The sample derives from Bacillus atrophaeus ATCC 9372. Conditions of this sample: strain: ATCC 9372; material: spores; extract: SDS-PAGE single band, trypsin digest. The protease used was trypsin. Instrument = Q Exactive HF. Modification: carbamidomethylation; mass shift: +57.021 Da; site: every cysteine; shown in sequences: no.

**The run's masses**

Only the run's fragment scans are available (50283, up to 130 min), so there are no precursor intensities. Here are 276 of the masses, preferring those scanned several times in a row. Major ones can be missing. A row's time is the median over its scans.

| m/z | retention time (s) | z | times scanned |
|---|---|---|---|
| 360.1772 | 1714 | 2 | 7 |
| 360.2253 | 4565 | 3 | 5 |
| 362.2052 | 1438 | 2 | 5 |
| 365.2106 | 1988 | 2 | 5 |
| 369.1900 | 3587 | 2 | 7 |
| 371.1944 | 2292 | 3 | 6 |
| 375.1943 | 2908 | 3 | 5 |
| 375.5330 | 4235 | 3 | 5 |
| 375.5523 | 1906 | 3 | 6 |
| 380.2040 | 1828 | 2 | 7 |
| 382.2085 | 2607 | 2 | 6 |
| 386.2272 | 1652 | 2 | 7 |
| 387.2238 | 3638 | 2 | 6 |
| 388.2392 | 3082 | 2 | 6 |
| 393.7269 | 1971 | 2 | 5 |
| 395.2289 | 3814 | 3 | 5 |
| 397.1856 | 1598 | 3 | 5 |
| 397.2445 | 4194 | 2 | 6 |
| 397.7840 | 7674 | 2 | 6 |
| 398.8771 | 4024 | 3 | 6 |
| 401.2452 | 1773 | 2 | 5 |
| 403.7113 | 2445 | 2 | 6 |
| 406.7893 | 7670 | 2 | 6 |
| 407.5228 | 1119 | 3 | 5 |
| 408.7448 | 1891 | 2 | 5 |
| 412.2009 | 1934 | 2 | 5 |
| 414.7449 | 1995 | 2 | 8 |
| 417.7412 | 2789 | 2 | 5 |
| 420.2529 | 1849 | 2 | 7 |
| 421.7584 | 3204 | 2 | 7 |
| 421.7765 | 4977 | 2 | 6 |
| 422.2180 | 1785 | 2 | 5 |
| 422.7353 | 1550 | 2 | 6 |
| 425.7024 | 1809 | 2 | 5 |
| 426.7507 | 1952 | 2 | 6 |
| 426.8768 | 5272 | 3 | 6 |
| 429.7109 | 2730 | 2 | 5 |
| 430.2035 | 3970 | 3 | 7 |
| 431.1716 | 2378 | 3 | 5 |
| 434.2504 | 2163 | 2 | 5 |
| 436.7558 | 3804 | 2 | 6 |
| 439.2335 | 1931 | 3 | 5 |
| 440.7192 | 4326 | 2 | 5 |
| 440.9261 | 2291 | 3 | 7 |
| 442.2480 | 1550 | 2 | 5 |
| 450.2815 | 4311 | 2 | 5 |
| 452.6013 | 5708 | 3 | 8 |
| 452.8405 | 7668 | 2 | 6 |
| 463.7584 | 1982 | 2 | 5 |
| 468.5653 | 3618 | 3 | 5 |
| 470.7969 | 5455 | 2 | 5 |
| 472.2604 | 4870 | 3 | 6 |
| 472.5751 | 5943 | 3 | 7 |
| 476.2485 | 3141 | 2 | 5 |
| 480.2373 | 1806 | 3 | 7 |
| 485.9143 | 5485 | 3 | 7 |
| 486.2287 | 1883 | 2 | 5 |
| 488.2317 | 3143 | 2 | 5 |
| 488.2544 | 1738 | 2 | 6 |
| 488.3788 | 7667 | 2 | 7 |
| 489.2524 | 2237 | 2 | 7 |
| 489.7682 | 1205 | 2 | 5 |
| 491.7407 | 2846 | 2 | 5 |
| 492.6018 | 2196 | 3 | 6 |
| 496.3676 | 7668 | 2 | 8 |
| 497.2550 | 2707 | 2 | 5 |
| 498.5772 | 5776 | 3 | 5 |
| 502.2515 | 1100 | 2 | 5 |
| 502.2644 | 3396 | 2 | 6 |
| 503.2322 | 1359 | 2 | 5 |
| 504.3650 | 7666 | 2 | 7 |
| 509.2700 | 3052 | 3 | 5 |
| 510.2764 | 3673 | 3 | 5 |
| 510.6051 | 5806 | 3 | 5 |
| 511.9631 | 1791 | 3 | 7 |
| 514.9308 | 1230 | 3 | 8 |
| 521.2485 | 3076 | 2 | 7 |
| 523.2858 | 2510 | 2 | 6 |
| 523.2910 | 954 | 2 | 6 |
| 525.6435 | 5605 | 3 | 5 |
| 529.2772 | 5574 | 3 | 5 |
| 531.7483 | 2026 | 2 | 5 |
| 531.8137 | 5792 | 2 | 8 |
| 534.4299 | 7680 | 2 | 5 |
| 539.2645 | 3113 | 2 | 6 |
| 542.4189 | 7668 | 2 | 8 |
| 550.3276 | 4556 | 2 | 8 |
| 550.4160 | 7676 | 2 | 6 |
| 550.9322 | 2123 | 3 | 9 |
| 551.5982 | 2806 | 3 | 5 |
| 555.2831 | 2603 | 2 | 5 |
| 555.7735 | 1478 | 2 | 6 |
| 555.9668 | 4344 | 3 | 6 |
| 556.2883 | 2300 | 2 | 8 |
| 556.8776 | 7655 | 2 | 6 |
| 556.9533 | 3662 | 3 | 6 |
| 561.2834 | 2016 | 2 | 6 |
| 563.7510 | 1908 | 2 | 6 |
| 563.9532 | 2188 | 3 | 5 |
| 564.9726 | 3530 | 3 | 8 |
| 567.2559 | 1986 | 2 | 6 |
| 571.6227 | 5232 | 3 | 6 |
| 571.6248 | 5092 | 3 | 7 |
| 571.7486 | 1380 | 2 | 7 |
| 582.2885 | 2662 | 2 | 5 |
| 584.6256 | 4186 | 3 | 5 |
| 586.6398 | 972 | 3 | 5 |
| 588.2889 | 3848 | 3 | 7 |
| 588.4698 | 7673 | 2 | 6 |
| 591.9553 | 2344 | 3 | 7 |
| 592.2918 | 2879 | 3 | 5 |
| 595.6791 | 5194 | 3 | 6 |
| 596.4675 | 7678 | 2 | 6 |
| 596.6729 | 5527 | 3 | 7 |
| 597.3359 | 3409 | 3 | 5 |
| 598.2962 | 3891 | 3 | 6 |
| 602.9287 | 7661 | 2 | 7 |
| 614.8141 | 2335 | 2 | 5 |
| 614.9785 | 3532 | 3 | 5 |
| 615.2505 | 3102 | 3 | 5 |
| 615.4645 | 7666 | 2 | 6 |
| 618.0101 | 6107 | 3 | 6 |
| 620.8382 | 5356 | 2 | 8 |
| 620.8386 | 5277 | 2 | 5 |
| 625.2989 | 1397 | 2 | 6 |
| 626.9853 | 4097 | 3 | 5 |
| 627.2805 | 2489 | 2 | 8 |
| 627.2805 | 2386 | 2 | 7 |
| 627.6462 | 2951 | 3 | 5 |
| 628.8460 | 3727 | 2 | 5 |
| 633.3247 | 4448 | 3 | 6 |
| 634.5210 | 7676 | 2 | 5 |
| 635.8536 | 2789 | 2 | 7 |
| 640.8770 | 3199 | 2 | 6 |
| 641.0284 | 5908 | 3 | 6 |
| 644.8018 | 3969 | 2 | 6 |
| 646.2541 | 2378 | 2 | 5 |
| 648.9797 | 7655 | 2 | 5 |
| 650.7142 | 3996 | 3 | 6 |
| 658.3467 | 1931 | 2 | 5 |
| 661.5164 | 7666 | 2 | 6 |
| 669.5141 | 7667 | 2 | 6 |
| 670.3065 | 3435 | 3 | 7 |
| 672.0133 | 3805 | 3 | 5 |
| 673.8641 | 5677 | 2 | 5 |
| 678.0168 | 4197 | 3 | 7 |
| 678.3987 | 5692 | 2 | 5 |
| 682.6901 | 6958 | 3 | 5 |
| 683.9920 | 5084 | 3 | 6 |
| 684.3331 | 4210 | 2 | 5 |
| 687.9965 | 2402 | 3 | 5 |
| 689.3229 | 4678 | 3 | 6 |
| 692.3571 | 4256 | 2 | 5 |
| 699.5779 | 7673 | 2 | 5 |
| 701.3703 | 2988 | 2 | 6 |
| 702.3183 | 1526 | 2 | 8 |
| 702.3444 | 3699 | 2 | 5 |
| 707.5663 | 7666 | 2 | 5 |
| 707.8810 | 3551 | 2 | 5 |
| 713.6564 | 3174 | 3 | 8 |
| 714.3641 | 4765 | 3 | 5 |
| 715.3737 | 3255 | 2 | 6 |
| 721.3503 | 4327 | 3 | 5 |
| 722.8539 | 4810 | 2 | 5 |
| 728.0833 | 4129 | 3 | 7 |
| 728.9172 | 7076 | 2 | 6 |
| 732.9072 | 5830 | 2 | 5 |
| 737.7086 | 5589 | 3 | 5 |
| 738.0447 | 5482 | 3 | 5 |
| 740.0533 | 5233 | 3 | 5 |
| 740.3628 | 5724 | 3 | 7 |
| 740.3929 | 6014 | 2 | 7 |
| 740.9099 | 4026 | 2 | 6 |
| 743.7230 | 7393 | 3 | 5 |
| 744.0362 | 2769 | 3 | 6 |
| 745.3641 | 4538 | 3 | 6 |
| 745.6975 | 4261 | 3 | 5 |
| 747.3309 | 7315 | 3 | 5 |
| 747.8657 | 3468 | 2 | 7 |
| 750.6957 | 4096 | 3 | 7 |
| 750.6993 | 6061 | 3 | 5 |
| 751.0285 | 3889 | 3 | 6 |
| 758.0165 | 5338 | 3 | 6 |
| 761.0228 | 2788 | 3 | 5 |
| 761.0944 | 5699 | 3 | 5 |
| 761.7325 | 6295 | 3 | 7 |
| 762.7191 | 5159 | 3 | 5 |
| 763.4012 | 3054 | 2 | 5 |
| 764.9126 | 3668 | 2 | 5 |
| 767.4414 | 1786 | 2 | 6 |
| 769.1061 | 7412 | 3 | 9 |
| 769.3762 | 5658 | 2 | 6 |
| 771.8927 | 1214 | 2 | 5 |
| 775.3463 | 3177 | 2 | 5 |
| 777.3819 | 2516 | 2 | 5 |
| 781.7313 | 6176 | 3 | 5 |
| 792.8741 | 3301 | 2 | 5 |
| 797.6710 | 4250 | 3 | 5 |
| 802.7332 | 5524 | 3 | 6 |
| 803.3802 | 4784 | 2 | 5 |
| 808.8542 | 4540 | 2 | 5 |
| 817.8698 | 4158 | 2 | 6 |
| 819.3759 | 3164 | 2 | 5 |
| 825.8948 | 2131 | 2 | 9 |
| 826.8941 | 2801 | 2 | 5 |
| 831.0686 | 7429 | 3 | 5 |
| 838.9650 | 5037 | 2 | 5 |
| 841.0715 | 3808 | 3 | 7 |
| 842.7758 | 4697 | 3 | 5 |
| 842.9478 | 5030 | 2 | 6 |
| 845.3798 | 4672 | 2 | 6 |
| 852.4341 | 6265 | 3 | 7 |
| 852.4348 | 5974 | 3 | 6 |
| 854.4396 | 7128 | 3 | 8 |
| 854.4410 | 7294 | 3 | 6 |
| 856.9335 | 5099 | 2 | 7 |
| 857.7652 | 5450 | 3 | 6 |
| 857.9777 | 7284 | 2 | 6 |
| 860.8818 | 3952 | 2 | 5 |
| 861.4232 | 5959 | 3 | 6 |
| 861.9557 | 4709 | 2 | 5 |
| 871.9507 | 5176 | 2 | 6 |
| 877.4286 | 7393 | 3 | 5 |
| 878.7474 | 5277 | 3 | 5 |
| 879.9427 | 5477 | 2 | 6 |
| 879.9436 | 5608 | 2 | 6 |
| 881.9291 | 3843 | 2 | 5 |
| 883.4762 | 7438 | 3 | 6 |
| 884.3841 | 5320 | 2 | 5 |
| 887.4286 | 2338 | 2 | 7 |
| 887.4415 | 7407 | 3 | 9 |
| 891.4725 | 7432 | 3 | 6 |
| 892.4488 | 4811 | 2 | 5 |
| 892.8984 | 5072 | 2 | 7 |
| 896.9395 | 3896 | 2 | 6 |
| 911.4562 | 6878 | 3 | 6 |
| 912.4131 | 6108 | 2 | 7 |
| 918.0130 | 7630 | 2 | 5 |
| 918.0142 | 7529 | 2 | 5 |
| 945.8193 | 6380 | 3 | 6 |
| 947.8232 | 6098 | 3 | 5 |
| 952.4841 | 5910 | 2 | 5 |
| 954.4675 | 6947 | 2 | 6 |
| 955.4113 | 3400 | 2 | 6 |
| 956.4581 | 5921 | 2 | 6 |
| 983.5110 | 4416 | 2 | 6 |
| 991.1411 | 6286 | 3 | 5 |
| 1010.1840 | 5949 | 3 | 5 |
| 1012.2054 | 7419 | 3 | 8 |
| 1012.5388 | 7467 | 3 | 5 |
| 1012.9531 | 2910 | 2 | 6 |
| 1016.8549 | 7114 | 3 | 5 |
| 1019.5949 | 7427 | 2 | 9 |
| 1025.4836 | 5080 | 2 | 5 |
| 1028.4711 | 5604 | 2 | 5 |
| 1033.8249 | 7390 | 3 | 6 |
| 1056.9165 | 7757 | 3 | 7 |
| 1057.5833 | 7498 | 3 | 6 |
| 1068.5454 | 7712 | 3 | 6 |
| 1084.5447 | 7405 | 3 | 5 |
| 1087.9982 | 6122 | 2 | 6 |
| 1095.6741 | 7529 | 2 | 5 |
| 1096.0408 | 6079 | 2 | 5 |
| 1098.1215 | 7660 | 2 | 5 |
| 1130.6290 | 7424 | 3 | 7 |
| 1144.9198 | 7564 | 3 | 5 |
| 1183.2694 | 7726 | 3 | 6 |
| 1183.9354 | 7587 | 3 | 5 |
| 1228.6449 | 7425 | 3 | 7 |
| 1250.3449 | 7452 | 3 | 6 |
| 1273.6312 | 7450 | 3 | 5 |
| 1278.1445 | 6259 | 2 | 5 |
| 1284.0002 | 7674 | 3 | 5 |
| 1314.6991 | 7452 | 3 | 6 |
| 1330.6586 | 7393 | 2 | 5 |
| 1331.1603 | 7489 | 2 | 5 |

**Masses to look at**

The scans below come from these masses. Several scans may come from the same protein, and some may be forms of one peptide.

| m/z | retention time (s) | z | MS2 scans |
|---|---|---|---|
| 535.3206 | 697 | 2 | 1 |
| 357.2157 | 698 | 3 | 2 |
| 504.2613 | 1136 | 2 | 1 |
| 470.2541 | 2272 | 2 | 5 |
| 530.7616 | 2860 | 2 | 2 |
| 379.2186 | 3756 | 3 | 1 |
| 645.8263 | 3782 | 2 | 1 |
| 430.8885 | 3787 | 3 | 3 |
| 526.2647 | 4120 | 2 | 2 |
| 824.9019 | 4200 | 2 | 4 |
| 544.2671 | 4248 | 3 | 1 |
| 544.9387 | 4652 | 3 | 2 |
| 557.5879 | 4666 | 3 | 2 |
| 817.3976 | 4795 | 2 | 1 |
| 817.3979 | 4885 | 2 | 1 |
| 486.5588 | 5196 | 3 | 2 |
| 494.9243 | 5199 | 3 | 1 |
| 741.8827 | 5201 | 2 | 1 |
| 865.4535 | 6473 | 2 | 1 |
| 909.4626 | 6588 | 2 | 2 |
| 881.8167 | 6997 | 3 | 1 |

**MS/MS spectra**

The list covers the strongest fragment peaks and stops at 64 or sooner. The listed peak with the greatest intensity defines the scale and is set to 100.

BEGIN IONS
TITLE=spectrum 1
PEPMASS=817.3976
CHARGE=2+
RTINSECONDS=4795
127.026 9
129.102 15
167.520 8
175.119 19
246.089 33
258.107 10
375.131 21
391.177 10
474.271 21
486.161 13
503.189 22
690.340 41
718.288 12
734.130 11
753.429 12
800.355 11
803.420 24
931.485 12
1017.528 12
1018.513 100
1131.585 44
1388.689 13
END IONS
Proposed peptide: MNEQISQLSQ[+0.9840]GIER, probability 95%
From: Spore coat protein (Inner coat) (BATR1942_17800, A0ABM5M2W8)
Peak identities: 175.119 y1 | 246.089 b2 | 258.107 internal-EQ | 375.131 b3 | 474.271 y4 | 486.161 b4-NH3 | 503.189 b4 | 690.340 y6 | 803.420 y7 | 931.485 y8 | 1018.513 y9 | 1131.585 y10 | 1388.689 y12

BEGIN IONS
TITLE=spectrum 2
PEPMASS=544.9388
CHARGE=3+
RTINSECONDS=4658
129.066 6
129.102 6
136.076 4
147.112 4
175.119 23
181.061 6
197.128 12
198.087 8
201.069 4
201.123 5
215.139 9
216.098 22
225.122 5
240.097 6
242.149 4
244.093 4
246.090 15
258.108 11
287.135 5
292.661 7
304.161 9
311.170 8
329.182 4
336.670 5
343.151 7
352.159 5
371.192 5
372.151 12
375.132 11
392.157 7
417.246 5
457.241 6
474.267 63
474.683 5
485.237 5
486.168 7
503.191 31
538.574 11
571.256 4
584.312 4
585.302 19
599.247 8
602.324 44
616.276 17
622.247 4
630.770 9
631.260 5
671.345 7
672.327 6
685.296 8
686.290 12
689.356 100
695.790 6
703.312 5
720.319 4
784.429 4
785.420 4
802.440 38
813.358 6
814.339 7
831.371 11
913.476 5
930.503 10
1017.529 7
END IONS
Compared with scan 1, the neutral mass is about 0.99 Da lighter. The peaks in common include that scan's b2, b3, b4, y1 and y4. Moved by the same mass: that scan's y6 to 689.356, y7 to 802.440, y8 to 930.503, y9 to 1017.529.
Proposed peptide: MNEQISQLSQGIER, probability 99%
From: Spore coat protein (Inner coat) (BATR1942_17800, A0ABM5M2W8)
Peak identities: 175.119 y1 | 198.087 internal-SQ-H2O | 201.123 internal-IS | 216.098 internal-SQ | 240.097 internal-EQ-H2O | 242.149 internal-QI | 244.093 internal-NE | 246.090 b2 | 258.108 internal-EQ | 287.135 y2-NH3 | 292.661 y5-H2O++ | 304.161 y2 | 311.170 internal-QIS-H2O | 329.182 internal-QIS | 336.670 y6-NH3++ | 371.192 internal-EQI | 372.151 internal-NEQ | 375.132 b3 | 417.246 y3 | 457.241 y4-NH3 | 474.267 y4 | 485.237 internal-NEQI | 486.168 b4-NH3 | 503.191 b4 | 584.312 y5-H2O | 585.302 y5-NH3 | 599.247 b5-NH3 | 602.324 y5 | 616.276 b5 | 671.345 y6-H2O | 672.327 y6-NH3 | 685.296 b6-H2O | 689.356 y6 | 703.312 b6 | 784.429 y7-H2O | 785.420 y7-NH3 | 802.440 y7 | 813.358 b7-H2O | 814.339 b7-NH3 | 831.371 b7 | 913.476 y8-NH3 | 930.503 y8 | 1017.529 y9

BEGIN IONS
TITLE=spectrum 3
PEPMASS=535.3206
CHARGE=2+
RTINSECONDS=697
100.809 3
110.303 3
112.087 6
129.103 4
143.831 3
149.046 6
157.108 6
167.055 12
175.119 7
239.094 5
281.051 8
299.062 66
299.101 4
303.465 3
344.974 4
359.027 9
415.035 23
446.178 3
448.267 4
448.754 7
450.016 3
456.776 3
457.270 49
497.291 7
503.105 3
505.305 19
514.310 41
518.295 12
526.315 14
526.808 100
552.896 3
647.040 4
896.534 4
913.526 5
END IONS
Proposed peptide: RLNRLNQR, probability 75%
From: Spore coat protein (Inner coat) (BATR1942_17800, A0ABM5M2W8), if the peptide is right
Peak identities: 112.087 immonium R-NH3 | 157.108 y1-H2O | 175.119 y1 | 448.267 b7++ | 448.754 y7-NH3++ | 457.270 y7++ | 526.315 precursor-H2O++ | 526.808 precursor-NH3++ | 913.526 y7

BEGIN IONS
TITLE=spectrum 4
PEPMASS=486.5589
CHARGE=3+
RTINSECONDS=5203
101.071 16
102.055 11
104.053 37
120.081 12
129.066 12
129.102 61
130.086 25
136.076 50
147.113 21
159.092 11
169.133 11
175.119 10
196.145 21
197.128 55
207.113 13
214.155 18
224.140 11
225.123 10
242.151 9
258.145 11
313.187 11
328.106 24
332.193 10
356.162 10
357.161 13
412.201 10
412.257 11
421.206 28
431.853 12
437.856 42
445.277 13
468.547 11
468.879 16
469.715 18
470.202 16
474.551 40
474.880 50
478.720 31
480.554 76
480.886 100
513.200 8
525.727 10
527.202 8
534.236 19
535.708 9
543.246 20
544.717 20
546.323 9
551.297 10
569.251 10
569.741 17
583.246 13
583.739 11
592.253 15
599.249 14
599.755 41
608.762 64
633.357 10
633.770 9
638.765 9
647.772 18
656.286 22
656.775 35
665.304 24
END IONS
Proposed peptide: no reliable match

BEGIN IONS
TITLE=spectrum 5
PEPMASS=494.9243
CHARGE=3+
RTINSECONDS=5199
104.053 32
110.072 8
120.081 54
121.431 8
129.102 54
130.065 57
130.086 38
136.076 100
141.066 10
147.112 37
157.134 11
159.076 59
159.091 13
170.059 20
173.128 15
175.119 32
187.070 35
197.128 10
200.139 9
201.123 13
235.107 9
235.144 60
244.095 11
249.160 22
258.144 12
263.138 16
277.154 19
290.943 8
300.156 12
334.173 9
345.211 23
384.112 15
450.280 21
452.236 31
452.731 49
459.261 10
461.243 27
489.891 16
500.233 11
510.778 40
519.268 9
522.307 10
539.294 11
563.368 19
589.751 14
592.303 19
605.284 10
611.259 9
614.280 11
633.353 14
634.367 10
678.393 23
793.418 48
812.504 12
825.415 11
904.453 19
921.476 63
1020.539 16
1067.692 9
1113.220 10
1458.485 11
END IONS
Proposed peptide: DAIYVQDDIFKR, probability 99%
From: DUF1694 domain-containing protein (BATR1942_13735, A0ABM5M0X6)
Peak identities: 120.081 immonium F | 136.076 immonium Y | 159.076 a2 | 175.119 y1 | 187.070 b2 | 235.144 internal-YV-CO | 249.160 internal-IY-CO | 263.138 internal-YV | 277.154 internal-IY | 300.156 b3 | 450.280 y3 | 452.236 y7-H2O++ | 452.731 y7-NH3++ | 461.243 y7++ | 510.778 y8++ | 563.368 y4 | 592.303 y9++ | 678.393 y5 | 793.418 y6 | 904.453 y7-NH3 | 921.476 y7 | 1020.539 y8

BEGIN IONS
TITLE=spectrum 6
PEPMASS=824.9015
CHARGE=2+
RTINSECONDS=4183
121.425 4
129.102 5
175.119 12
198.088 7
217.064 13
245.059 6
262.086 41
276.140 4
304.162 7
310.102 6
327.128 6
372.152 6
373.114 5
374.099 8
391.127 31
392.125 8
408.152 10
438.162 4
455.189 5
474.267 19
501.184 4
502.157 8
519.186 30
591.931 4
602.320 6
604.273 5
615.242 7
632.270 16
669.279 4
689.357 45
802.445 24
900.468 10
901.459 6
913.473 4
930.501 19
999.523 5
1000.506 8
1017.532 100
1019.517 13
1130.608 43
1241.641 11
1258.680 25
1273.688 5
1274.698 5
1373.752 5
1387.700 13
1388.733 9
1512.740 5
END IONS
Relative to scan 2, this peptide measures about 15.99 Da heavier. Shared peaks include that scan's y1, y2, y4, y5, y6, y7, y8 and y9. Moved by the same mass: scan 2's b2 to 262.086, b3 to 391.127, b4 to 519.186, b5 to 632.270.
Proposed peptide: M[+15.9949]NEQISQLSQGIER, probability 99%
From: Spore coat protein (Inner coat) (BATR1942_17800, A0ABM5M2W8)
Peak identities: 175.119 y1 | 198.088 b2-CH4SO | 245.059 b2-NH3 | 262.086 b2 | 304.162 y2 | 327.128 b3-CH4SO | 372.152 internal-NEQ | 373.114 b3-H2O | 374.099 b3-NH3 | 391.127 b3 | 455.189 b4-CH4SO | 474.267 y4 | 502.157 b4-NH3 | 519.186 b4 | 602.320 y5 | 604.273 a5 | 615.242 b5-NH3 | 632.270 b5 | 689.357 y6 | 802.445 y7 | 913.473 y8-NH3 | 930.501 y8 | 999.523 y9-H2O | 1000.506 y9-NH3 | 1017.532 y9 | 1130.608 y10 | 1241.641 y11-NH3 | 1258.680 y11

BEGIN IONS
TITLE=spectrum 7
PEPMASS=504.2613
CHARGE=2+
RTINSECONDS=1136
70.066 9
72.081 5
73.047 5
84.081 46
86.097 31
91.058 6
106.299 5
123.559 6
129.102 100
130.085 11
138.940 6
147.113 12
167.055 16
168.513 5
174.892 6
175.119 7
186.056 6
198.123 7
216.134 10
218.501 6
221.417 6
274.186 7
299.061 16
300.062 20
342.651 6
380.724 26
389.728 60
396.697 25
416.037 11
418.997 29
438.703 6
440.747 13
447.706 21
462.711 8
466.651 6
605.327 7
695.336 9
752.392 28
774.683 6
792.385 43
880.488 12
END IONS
Proposed peptide: SKPYEEVR, probability 95%
From: DUF1694 domain-containing protein (BATR1942_13735, A0ABM5M0X6)
Peak identities: 70.066 immonium P | 72.081 immonium V | 84.081 immonium K-NH3 | 175.119 y1 | 198.123 b2-H2O | 216.134 b2 | 274.186 y2 | 396.697 y6++ | 695.336 y5 | 792.385 y6

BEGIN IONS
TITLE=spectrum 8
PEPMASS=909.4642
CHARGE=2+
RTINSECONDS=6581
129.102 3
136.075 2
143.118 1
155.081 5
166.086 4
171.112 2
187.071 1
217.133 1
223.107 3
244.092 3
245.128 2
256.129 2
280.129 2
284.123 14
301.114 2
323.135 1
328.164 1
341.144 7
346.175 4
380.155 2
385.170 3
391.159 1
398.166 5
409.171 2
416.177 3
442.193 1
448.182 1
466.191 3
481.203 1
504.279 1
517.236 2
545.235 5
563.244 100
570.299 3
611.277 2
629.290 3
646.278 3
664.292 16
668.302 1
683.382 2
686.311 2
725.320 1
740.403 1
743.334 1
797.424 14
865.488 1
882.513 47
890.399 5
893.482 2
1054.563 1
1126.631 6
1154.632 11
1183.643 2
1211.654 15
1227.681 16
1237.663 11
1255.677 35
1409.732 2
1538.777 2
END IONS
Proposed peptide: AVENRLNIPFTPGEGGF, probability 99%
From: Spore coat protein (Inner coat) (BATR1942_17800, A0ABM5M2W8)
Peak identities: 143.118 a2 | 155.081 internal-PG | 166.086 y1 | 171.112 b2 | 187.071 internal-GE | 217.133 internal-PF-CO | 223.107 y2 | 244.092 internal-EN | 245.128 internal-PF | 256.129 internal-TPG | 280.129 y3 | 284.123 internal-PGE | 301.114 internal-GEGG | 328.164 internal-PFT-H2O | 341.144 internal-PGEG | 346.175 internal-PFT | 385.170 internal-TPGE | 391.159 y4-H2O | 398.166 internal-PGEGG | 409.171 y4 | 448.182 y5-H2O | 466.191 y5 | 504.279 b9++ | 545.235 y6-H2O | 563.244 y6 | 570.299 b5 | 629.290 internal-PFTPGE | 646.278 y7-H2O | 664.292 y7 | 683.382 b6 | 797.424 b7 | 890.399 y9-H2O | 893.482 b8-NH3 | 1126.631 a10 | 1154.632 b10 | 1227.681 a11 | 1237.663 b11-H2O | 1255.677 b11 | 1538.777 b14

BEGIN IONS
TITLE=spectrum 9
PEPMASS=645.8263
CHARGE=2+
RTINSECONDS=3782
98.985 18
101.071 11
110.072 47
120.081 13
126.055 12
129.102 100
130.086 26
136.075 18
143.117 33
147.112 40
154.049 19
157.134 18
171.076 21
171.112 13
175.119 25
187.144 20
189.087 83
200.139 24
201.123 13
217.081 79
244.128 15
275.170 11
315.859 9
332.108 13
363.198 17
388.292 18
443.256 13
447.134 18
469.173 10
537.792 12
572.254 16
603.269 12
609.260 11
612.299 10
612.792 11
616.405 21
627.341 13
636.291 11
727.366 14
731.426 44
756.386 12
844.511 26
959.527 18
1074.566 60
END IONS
Proposed peptide: SEDDLDLDKIK, probability 99%
From: Thiol-disulfide isomerase (BATR1942_04880, A0ABN3Z8N4)
Peak identities: 129.102 y1-H2O | 130.086 y1-NH3 | 147.112 y1 | 189.087 a2 | 217.081 b2 | 244.128 internal-DK | 332.108 b3 | 388.292 y3 | 447.134 b4 | 616.405 y5 | 731.426 y6 | 844.511 y7 | 1074.566 y9

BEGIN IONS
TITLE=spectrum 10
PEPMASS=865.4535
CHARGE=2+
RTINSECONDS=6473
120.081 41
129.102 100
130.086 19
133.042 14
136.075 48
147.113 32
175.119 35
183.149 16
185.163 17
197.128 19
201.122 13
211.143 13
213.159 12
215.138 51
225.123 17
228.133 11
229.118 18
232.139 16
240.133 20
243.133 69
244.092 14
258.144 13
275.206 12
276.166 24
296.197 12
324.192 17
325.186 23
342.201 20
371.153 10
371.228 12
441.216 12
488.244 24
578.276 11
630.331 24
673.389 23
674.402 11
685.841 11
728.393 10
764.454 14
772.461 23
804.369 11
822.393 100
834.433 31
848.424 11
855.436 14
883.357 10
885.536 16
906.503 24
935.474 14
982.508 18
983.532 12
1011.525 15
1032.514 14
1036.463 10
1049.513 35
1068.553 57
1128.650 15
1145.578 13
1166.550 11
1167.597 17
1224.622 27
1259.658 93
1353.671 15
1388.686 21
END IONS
Proposed peptide: ELVEPLNIPFHYMK, probability 99%
From: Formyltetrahydrofolate deformylase (purU, A0ABN3ZA75)
Peak identities: 120.081 immonium F | 129.102 y1-H2O | 130.086 y1-NH3 | 136.075 immonium Y | 147.113 y1 | 183.149 internal-PL-CO | 185.163 internal-LV-CO | 201.122 internal-VE-CO | 211.143 internal-PL | 213.159 internal-LV | 215.138 a2 | 225.123 b2-H2O | 228.133 internal-LN | 229.118 internal-VE | 243.133 b2 | 324.192 b3-H2O | 325.186 internal-PLN | 342.201 b3 | 441.216 y3 | 578.276 y4 | 630.331 y10++ | 685.841 y11-H2O++ | 822.393 y6 | 935.474 y7 | 1049.513 y8 | 1145.578 y9-NH3 | 1259.658 y10 | 1388.686 y11

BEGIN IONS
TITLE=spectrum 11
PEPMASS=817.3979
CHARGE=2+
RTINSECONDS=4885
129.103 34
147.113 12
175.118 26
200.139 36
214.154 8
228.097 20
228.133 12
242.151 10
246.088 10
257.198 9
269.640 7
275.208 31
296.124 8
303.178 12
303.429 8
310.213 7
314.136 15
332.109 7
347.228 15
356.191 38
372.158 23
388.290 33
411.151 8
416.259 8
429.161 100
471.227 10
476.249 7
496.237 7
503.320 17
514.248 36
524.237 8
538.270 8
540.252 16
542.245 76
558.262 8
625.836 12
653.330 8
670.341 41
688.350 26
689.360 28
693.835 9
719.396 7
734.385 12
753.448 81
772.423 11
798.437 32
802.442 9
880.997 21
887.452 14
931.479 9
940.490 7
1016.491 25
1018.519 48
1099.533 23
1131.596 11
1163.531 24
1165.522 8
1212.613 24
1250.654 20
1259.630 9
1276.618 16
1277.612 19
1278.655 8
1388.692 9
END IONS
The same precursor as scan 1. A modification may sit on another residue here, which would move the fragments between the two sites. Recurring here: that scan's b2, y1, y8, y9, y10 and y12.
Proposed peptide: MNEQISQ[+0.9840]LSQGIER, probability 85%
From: Spore coat protein (Inner coat) (BATR1942_17800, A0ABM5M2W8)
Peak identities: 175.118 y1 | 246.088 b2 | 689.360 y6 | 802.442 y7 | 931.479 y8 | 1018.519 y9 | 1131.596 y10 | 1388.692 y12

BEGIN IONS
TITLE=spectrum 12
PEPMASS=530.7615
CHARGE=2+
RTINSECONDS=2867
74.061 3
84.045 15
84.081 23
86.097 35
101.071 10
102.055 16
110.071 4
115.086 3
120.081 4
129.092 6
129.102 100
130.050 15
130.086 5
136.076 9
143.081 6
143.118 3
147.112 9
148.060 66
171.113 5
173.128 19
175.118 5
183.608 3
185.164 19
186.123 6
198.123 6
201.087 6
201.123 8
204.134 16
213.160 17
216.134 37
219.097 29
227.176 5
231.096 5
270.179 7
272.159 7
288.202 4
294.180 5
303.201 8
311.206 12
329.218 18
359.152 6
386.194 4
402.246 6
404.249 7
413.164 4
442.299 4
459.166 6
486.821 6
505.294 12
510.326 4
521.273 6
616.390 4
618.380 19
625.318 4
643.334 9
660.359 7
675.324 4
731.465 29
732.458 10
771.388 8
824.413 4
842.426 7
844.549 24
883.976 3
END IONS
Proposed peptide: VLAETEQAAE, probability 99%
From: Thiol-disulfide isomerase (BATR1942_04880, A0ABN3Z8N4)
Peak identities: 74.061 immonium T | 84.045 immonium E-H2O | 86.097 immonium L/I | 101.071 immonium Q | 102.055 immonium E | 130.050 y1-H2O | 148.060 y1 | 185.164 a2 | 201.087 y2-H2O | 213.160 b2 | 219.097 y2 | 625.318 b6-H2O | 643.334 b6 | 771.388 b7 | 824.413 b8-H2O | 842.426 b8
Probably mixed in: SKLLITTVGK (2+), giving 147.112 y1 | 204.134 y2 | 216.134 b2 | 303.201 y3 | 329.218 b3 | 404.249 y4 | 442.299 b4 | 618.380 y6 | 731.465 y7 | 844.549 y8

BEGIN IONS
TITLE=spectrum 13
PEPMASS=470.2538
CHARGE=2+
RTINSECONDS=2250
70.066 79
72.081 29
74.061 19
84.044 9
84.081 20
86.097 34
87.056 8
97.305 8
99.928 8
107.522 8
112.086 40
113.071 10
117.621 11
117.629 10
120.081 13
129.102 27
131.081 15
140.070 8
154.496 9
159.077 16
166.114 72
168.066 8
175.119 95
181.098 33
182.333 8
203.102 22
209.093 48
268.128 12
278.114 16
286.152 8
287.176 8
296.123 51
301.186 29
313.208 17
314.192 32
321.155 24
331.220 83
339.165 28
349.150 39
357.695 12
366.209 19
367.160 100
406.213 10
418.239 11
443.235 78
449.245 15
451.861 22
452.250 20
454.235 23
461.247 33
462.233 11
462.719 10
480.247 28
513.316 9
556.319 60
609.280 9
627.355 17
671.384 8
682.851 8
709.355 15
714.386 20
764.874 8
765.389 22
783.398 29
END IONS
Proposed peptide: [-17.0265]-QPSALERR, probability 99%
From: Spore coat protein (Inner coat) (BATR1942_17800, A0ABM5M2W8)
Peak identities: 70.066 immonium P | 84.044 a1 | 86.097 immonium L/I | 112.086 immonium R-NH3 | 131.081 internal-SA-CO | 159.077 internal-SA | 175.119 y1 | 181.098 a2 | 209.093 b2 | 268.128 a3 | 278.114 b3-H2O | 286.152 internal-ER | 287.176 y4++ | 296.123 b3 | 313.208 y2-H2O | 314.192 y2-NH3 | 331.220 y2 | 339.165 a4 | 349.150 b4-H2O | 357.695 y6-NH3++ | 366.209 y6++ | 367.160 b4 | 443.235 y3-NH3 | 452.250 a5 | 461.247 precursor-H2O++ | 462.233 b5-H2O | 480.247 b5 | 556.319 y4-NH3 | 609.280 b6 | 627.355 y5-NH3 | 714.386 y6-NH3 | 765.389 b7

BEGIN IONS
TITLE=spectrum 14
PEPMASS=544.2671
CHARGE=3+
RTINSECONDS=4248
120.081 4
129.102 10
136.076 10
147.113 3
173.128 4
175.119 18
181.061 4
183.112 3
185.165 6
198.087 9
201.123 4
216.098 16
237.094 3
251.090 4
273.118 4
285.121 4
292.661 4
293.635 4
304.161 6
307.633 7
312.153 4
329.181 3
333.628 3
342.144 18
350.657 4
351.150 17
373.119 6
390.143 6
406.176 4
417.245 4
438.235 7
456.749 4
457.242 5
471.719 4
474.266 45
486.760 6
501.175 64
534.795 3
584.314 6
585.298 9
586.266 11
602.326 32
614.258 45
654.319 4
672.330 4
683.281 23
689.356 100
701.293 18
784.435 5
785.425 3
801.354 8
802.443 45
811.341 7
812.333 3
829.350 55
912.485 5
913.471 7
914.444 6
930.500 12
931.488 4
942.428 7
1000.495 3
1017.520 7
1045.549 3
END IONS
Relative to scan 6, the neutral mass is about 18.01 Da lighter. Shared peaks include that scan's y1, y2, y4, y5, y6, y7 and y8. Moved by the same mass: that scan's b3 to 373.119, b4 to 501.175, b5 to 614.258.
Proposed peptide: M[+15.9949]NE[-18.0106]QISQLSQGIER, probability 85%
From: Spore coat protein (Inner coat) (BATR1942_17800, A0ABM5M2W8)
Peak identities: 173.128 internal-IS-CO | 175.119 y1 | 183.112 internal-IS-H2O | 198.087 b2-CH4SO | 201.123 internal-IS | 216.098 internal-SQ | 273.118 internal-SQG | 292.661 y5-H2O++ | 304.161 y2 | 329.181 internal-QIS | 373.119 b3 | 417.245 y3 | 456.749 y8-H2O++ | 457.242 y4-NH3 | 474.266 y4 | 501.175 b4 | 584.314 y5-H2O | 585.298 y5-NH3 | 586.266 a5 | 602.326 y5 | 614.258 b5 | 672.330 y6-NH3 | 683.281 b6-H2O | 689.356 y6 | 701.293 b6 | 784.435 y7-H2O | 801.354 a7 | 802.443 y7 | 811.341 b7-H2O | 829.350 b7 | 912.485 y8-H2O | 913.471 y8-NH3 | 914.444 a8 | 930.500 y8 | 942.428 b8 | 1000.495 y9-NH3

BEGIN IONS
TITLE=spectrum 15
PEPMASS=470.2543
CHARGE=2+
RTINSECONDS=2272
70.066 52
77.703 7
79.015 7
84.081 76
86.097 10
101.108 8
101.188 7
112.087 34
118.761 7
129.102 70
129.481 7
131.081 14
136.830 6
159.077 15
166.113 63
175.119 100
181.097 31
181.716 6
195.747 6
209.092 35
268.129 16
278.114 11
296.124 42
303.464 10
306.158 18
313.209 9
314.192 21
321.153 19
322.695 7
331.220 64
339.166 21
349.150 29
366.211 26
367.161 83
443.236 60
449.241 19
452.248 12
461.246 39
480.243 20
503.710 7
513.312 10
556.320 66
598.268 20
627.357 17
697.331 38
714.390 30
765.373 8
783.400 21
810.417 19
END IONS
Same precursor as scan 13 and at about the same time. Shared peaks include that scan's b2, b3, b4, b5, y1, y2 and y6++.
Proposed peptide: [-17.0265]-QPSALERR, probability 99%
From: Spore coat protein (Inner coat) (BATR1942_17800, A0ABM5M2W8)
Peak identities: 70.066 immonium P | 86.097 immonium L/I | 112.087 immonium R-NH3 | 131.081 internal-SA-CO | 159.077 internal-SA | 175.119 y1 | 181.097 a2 | 209.092 b2 | 268.129 a3 | 278.114 b3-H2O | 296.124 b3 | 313.209 y2-H2O | 314.192 y2-NH3 | 322.695 y5++ | 331.220 y2 | 339.166 a4 | 349.150 b4-H2O | 366.211 y6++ | 367.161 b4 | 443.236 y3-NH3 | 452.248 a5 | 461.246 precursor-H2O++ | 480.243 b5 | 556.320 y4-NH3 | 627.357 y5-NH3 | 714.390 y6-NH3

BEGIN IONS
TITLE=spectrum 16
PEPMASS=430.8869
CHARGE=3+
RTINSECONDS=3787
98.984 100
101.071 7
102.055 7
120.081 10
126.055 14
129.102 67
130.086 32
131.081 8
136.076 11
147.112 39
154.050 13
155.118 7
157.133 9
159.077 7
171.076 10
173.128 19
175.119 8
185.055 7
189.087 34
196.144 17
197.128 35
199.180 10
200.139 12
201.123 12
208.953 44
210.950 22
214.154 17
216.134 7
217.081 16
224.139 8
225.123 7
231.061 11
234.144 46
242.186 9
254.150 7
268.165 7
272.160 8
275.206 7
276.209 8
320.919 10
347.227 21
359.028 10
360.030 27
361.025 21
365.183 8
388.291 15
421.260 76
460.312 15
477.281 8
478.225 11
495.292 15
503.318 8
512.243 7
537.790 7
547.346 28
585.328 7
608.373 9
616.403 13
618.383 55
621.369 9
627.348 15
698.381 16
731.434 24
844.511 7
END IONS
Same neutral mass as scan 9, at another charge and at about the same time. The peaks in common include that scan's b2, y1, y3, y5, y6 and y7.
Proposed peptide: SEDDLDLDKIK, probability 99%
From: Thiol-disulfide isomerase (BATR1942_04880, A0ABN3Z8N4)
Peak identities: 102.055 immonium E | 129.102 y1-H2O | 130.086 y1-NH3 | 147.112 y1 | 189.087 a2 | 217.081 b2 | 242.186 y2-H2O | 388.291 y3 | 503.318 y4 | 537.790 y9++ | 616.403 y5 | 731.434 y6 | 844.511 y7

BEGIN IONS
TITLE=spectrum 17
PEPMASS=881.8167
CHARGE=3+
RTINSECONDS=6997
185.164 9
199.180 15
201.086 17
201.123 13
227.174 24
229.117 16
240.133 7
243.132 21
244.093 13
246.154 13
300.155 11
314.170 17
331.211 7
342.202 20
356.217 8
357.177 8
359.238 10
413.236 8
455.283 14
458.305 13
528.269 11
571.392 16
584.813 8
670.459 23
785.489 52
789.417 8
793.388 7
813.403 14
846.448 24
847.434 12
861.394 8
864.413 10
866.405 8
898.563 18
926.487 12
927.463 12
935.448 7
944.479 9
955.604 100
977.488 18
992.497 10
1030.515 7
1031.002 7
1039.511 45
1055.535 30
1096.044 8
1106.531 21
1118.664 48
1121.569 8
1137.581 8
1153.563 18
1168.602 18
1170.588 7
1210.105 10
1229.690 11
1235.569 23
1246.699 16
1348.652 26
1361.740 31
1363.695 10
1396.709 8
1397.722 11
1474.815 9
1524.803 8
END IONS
Proposed peptide: AEVEKQQLELLDQYGIDVIVLAR as its M+1 isotope, probability 99%
From: Formyltetrahydrofolate deformylase (purU, A0ABN3ZA75)
Peak identities: 199.180 internal-LL-CO | 201.086 b2 | 201.123 internal-EV-CO | 227.174 internal-LL | 229.117 internal-EV | 243.132 internal-LE | 244.093 internal-DQ | 246.154 y2 | 300.155 b3 | 342.202 internal-LLD | 356.217 internal-LEL | 357.177 internal-LDQ | 359.238 y3 | 458.305 y4 | 528.269 b9++ | 571.392 y5 | 584.813 b10++ | 670.459 y6 | 785.489 y7 | 813.403 b7 | 864.413 b15-NH3++ | 898.563 y8 | 926.487 b8 | 955.604 y9 | 1055.535 b9 | 1118.664 y10 | 1168.602 b10 | 1229.690 y11-NH3 | 1246.699 y11 | 1361.740 y12 | 1396.709 b12 | 1397.722 b12 13C | 1474.815 y13 | 1524.803 b13

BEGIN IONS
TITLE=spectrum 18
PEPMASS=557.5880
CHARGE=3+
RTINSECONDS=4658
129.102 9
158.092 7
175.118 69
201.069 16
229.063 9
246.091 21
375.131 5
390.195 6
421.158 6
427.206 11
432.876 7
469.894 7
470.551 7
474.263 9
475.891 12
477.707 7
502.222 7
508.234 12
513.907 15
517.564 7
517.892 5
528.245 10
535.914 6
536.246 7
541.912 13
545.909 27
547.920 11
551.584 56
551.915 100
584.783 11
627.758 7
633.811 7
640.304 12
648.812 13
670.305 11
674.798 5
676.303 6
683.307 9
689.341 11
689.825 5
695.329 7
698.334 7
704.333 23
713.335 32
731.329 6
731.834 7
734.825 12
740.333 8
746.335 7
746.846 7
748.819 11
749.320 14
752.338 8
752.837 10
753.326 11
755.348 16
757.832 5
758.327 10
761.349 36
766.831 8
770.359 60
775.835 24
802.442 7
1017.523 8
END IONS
Proposed peptide: no confident match

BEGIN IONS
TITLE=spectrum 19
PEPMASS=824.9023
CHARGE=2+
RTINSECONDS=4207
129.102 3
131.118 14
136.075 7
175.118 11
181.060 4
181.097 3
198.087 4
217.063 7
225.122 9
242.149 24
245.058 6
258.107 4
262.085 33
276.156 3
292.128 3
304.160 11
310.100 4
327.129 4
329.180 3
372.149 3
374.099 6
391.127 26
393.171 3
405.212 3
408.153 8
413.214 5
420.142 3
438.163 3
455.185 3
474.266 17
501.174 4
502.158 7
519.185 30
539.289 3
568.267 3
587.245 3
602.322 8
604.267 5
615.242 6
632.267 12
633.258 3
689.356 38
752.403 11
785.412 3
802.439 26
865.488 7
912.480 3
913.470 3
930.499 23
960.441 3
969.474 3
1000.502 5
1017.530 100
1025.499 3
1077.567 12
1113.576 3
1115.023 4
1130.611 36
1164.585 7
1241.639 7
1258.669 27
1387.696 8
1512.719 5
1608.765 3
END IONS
Same precursor as scan 6 and at about the same time. Shared peaks include scan 6's y4, y5, y6, y7, y8, y9, y10 and y11.
Proposed peptide: M[+15.9949]NEQISQLSQGIER, probability 99%
From: Spore coat protein (Inner coat) (BATR1942_17800, A0ABM5M2W8)
Peak identities: 175.118 y1 | 198.087 b2-CH4SO | 242.149 internal-QI | 245.058 b2-NH3 | 258.107 internal-EQ | 262.085 b2 | 304.160 y2 | 327.129 b3-CH4SO | 329.180 internal-QIS | 372.149 internal-NEQ | 374.099 b3-NH3 | 391.127 b3 | 455.185 b4-CH4SO | 474.266 y4 | 501.174 b4-H2O | 502.158 b4-NH3 | 519.185 b4 | 568.267 b5-CH4SO | 602.322 y5 | 615.242 b5-NH3 | 632.267 b5 | 689.356 y6 | 785.412 y7-NH3 | 802.439 y7 | 912.480 y8-H2O | 913.470 y8-NH3 | 930.499 y8 | 960.441 b8 | 1000.502 y9-NH3 | 1017.530 y9 | 1113.576 y10-NH3 | 1130.611 y10 | 1241.639 y11-NH3 | 1258.669 y11

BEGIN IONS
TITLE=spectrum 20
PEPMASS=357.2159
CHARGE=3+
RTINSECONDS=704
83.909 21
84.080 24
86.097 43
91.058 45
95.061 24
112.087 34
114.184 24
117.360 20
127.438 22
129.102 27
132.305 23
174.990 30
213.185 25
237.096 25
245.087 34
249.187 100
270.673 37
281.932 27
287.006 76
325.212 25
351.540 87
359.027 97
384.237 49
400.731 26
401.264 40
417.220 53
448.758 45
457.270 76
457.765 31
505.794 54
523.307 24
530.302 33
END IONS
Proposed peptide: RLNRLNQR, probability 99%
From: Spore coat protein (Inner coat) (BATR1942_17800, A0ABM5M2W8)
Peak identities: 86.097 immonium L/I | 112.087 immonium R-NH3 | 270.673 b4++ | 351.540 precursor-NH3+++ | 384.237 b3 | 400.731 y6++ | 417.220 y3 | 448.758 y7-NH3++ | 457.270 y7++ | 523.307 b4-NH3 | 530.302 y4

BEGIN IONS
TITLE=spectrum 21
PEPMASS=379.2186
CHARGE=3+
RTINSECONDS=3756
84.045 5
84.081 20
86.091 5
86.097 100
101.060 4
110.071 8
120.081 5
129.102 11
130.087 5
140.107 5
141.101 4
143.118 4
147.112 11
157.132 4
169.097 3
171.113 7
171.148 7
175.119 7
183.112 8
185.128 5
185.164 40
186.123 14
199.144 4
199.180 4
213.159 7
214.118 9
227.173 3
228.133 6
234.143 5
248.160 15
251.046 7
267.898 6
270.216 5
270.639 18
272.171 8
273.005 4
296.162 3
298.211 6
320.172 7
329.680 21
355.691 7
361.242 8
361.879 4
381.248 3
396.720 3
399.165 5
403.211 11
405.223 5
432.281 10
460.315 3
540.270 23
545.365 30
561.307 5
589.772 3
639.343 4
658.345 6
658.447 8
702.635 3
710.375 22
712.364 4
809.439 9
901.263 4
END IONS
Proposed peptide: LNVVAVHMPR, probability 99%
From: Thiol-disulfide isomerase (BATR1942_04880, A0ABN3Z8N4)
Peak identities: 86.097 immonium L/I | 110.071 immonium H | 175.119 y1 | 228.133 b2 | 270.639 y4++ | 272.171 y2 | 320.172 y5++ | 355.691 y6++ | 403.211 y3 | 405.223 y7++ | 540.270 y4 | 639.343 y5 | 710.375 y6 | 809.439 y7

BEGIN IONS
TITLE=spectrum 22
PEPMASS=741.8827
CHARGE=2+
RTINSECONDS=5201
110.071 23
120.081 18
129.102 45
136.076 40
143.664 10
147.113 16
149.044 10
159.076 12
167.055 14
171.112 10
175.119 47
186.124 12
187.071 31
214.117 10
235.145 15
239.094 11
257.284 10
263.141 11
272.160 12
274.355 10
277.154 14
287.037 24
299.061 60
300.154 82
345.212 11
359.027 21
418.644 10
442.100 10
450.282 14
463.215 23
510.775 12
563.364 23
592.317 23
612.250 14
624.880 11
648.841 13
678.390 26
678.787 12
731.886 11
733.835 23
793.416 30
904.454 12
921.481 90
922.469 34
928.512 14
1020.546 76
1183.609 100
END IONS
The same neutral mass as scan 5, in a different charge state and at about the same time. Shared peaks include that scan's y3, y4, y5, y6, y7, y8, y8++ and y9++.
Proposed peptide: DAIYVQDDIFKR, probability 99%
From: DUF1694 domain-containing protein (BATR1942_13735, A0ABM5M0X6)
Peak identities: 120.081 immonium F | 136.076 immonium Y | 159.076 a2 | 175.119 y1 | 187.071 b2 | 272.160 a3 | 277.154 internal-IY | 300.154 b3 | 450.282 y3 | 463.215 b4 | 510.775 y8++ | 563.364 y4 | 592.317 y9++ | 648.841 y10++ | 678.390 y5 | 793.416 y6 | 904.454 y7-NH3 | 921.481 y7 | 1020.546 y8 | 1183.609 y9

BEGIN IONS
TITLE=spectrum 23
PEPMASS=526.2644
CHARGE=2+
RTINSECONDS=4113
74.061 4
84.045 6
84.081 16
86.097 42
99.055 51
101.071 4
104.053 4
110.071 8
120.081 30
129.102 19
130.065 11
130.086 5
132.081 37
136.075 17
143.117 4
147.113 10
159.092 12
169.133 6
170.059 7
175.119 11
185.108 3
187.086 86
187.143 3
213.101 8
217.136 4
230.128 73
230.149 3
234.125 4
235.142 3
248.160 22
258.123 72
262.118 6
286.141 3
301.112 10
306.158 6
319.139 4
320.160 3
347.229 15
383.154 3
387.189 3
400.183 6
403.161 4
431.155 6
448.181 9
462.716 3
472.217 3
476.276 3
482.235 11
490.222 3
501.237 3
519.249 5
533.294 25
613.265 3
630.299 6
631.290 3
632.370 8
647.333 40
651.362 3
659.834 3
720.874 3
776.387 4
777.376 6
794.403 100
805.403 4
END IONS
Proposed peptide: AWFNGEVTK, probability 99%
From: Thiol-disulfide isomerase (BATR1942_04880, A0ABN3Z8N4)
Peak identities: 74.061 immonium T | 84.045 immonium E-H2O | 84.081 immonium K-NH3 | 120.081 immonium F | 129.102 y1-H2O | 130.086 y1-NH3 | 147.113 y1 | 159.092 immonium W | 230.128 a2 | 230.149 y2-H2O | 234.125 internal-FN-CO | 248.160 y2 | 258.123 b2 | 262.118 internal-FN | 286.141 internal-GEV | 301.112 internal-NGE | 319.139 internal-FNG | 347.229 y3 | 387.189 internal-GEVT | 400.183 internal-NGEV | 448.181 internal-FNGE | 476.276 y4 | 482.235 y8-NH3++ | 533.294 y5 | 647.333 y6 | 776.387 y7-H2O | 777.376 y7-NH3 | 794.403 y7

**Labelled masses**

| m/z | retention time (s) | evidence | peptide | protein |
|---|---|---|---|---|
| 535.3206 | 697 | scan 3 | RLNRLNQR (uncertain) | Spore coat protein (Inner coat) (A0ABM5M2W8), if the peptide is right |
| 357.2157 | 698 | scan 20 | RLNRLNQR | Spore coat protein (Inner coat) (A0ABM5M2W8) |
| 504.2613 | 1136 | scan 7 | SKPYEEVR | DUF1694 domain-containing protein (A0ABM5M0X6) |
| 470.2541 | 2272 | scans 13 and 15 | [-17.0265]-QPSALERR | Spore coat protein (Inner coat) (A0ABM5M2W8) |
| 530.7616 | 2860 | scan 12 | VLAETEQAAE | Thiol-disulfide isomerase (A0ABN3Z8N4) |
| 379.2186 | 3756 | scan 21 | LNVVAVHMPR | Thiol-disulfide isomerase (A0ABN3Z8N4) |
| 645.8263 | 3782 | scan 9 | SEDDLDLDKIK | Thiol-disulfide isomerase (A0ABN3Z8N4) |
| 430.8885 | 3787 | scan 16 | SEDDLDLDKIK | Thiol-disulfide isomerase (A0ABN3Z8N4) |
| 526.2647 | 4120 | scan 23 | AWFNGEVTK | Thiol-disulfide isomerase (A0ABN3Z8N4) |
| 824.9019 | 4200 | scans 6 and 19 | M[+15.9949]NEQISQLSQGIER | Spore coat protein (Inner coat) (A0ABM5M2W8) |
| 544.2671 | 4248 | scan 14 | M[+15.9949]NE[-18.0106]QISQLSQGIER | Spore coat protein (Inner coat) (A0ABM5M2W8) |
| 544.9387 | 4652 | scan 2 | MNEQISQLSQGIER | Spore coat protein (Inner coat) (A0ABM5M2W8) |
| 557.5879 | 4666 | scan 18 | unknown | - |
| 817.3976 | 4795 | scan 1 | MNEQISQLSQ[+0.9840]GIER | Spore coat protein (Inner coat) (A0ABM5M2W8) |
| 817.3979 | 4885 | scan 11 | MNEQISQ[+0.9840]LSQGIER | Spore coat protein (Inner coat) (A0ABM5M2W8) |
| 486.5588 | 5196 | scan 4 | unknown | - |
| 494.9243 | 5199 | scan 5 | DAIYVQDDIFKR | DUF1694 domain-containing protein (A0ABM5M0X6) |
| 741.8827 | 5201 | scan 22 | DAIYVQDDIFKR | DUF1694 domain-containing protein (A0ABM5M0X6) |
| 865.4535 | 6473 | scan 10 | ELVEPLNIPFHYMK | purU |
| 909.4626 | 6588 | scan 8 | AVENRLNIPFTPGEGGF | Spore coat protein (Inner coat) (A0ABM5M2W8) |
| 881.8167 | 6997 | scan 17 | AEVEKQQLELLDQYGIDVIVLAR as its M+1 isotope | purU |

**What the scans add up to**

- Scans 1, 2, 6, 8, 11, 13, 14, 15, 19 and 20: 4 peptides of Spore coat protein (Inner coat) (BATR1942_17800, A0ABM5M2W8). These scans cover residues 40-47, 79-92, 96-103 and 106-122 of its 122 residues. Scan 3 may belong here too.
- Scans 5, 7 and 22: 2 peptides of DUF1694 domain-containing protein (BATR1942_13735, A0ABM5M0X6). These scans cover residues 48-55 and 116-127 of its 132 residues.
- Scans 9, 12, 16, 21 and 23: 4 peptides of Thiol-disulfide isomerase (BATR1942_04880, A0ABN3Z8N4). These scans cover residues 15-23, 62-82 and 143-152 of its 152 residues.
- Scans 10 and 17: 2 peptides of Formyltetrahydrofolate deformylase (purU, A0ABN3ZA75). These scans cover residues 145-158 and 165-187 of its 300 residues.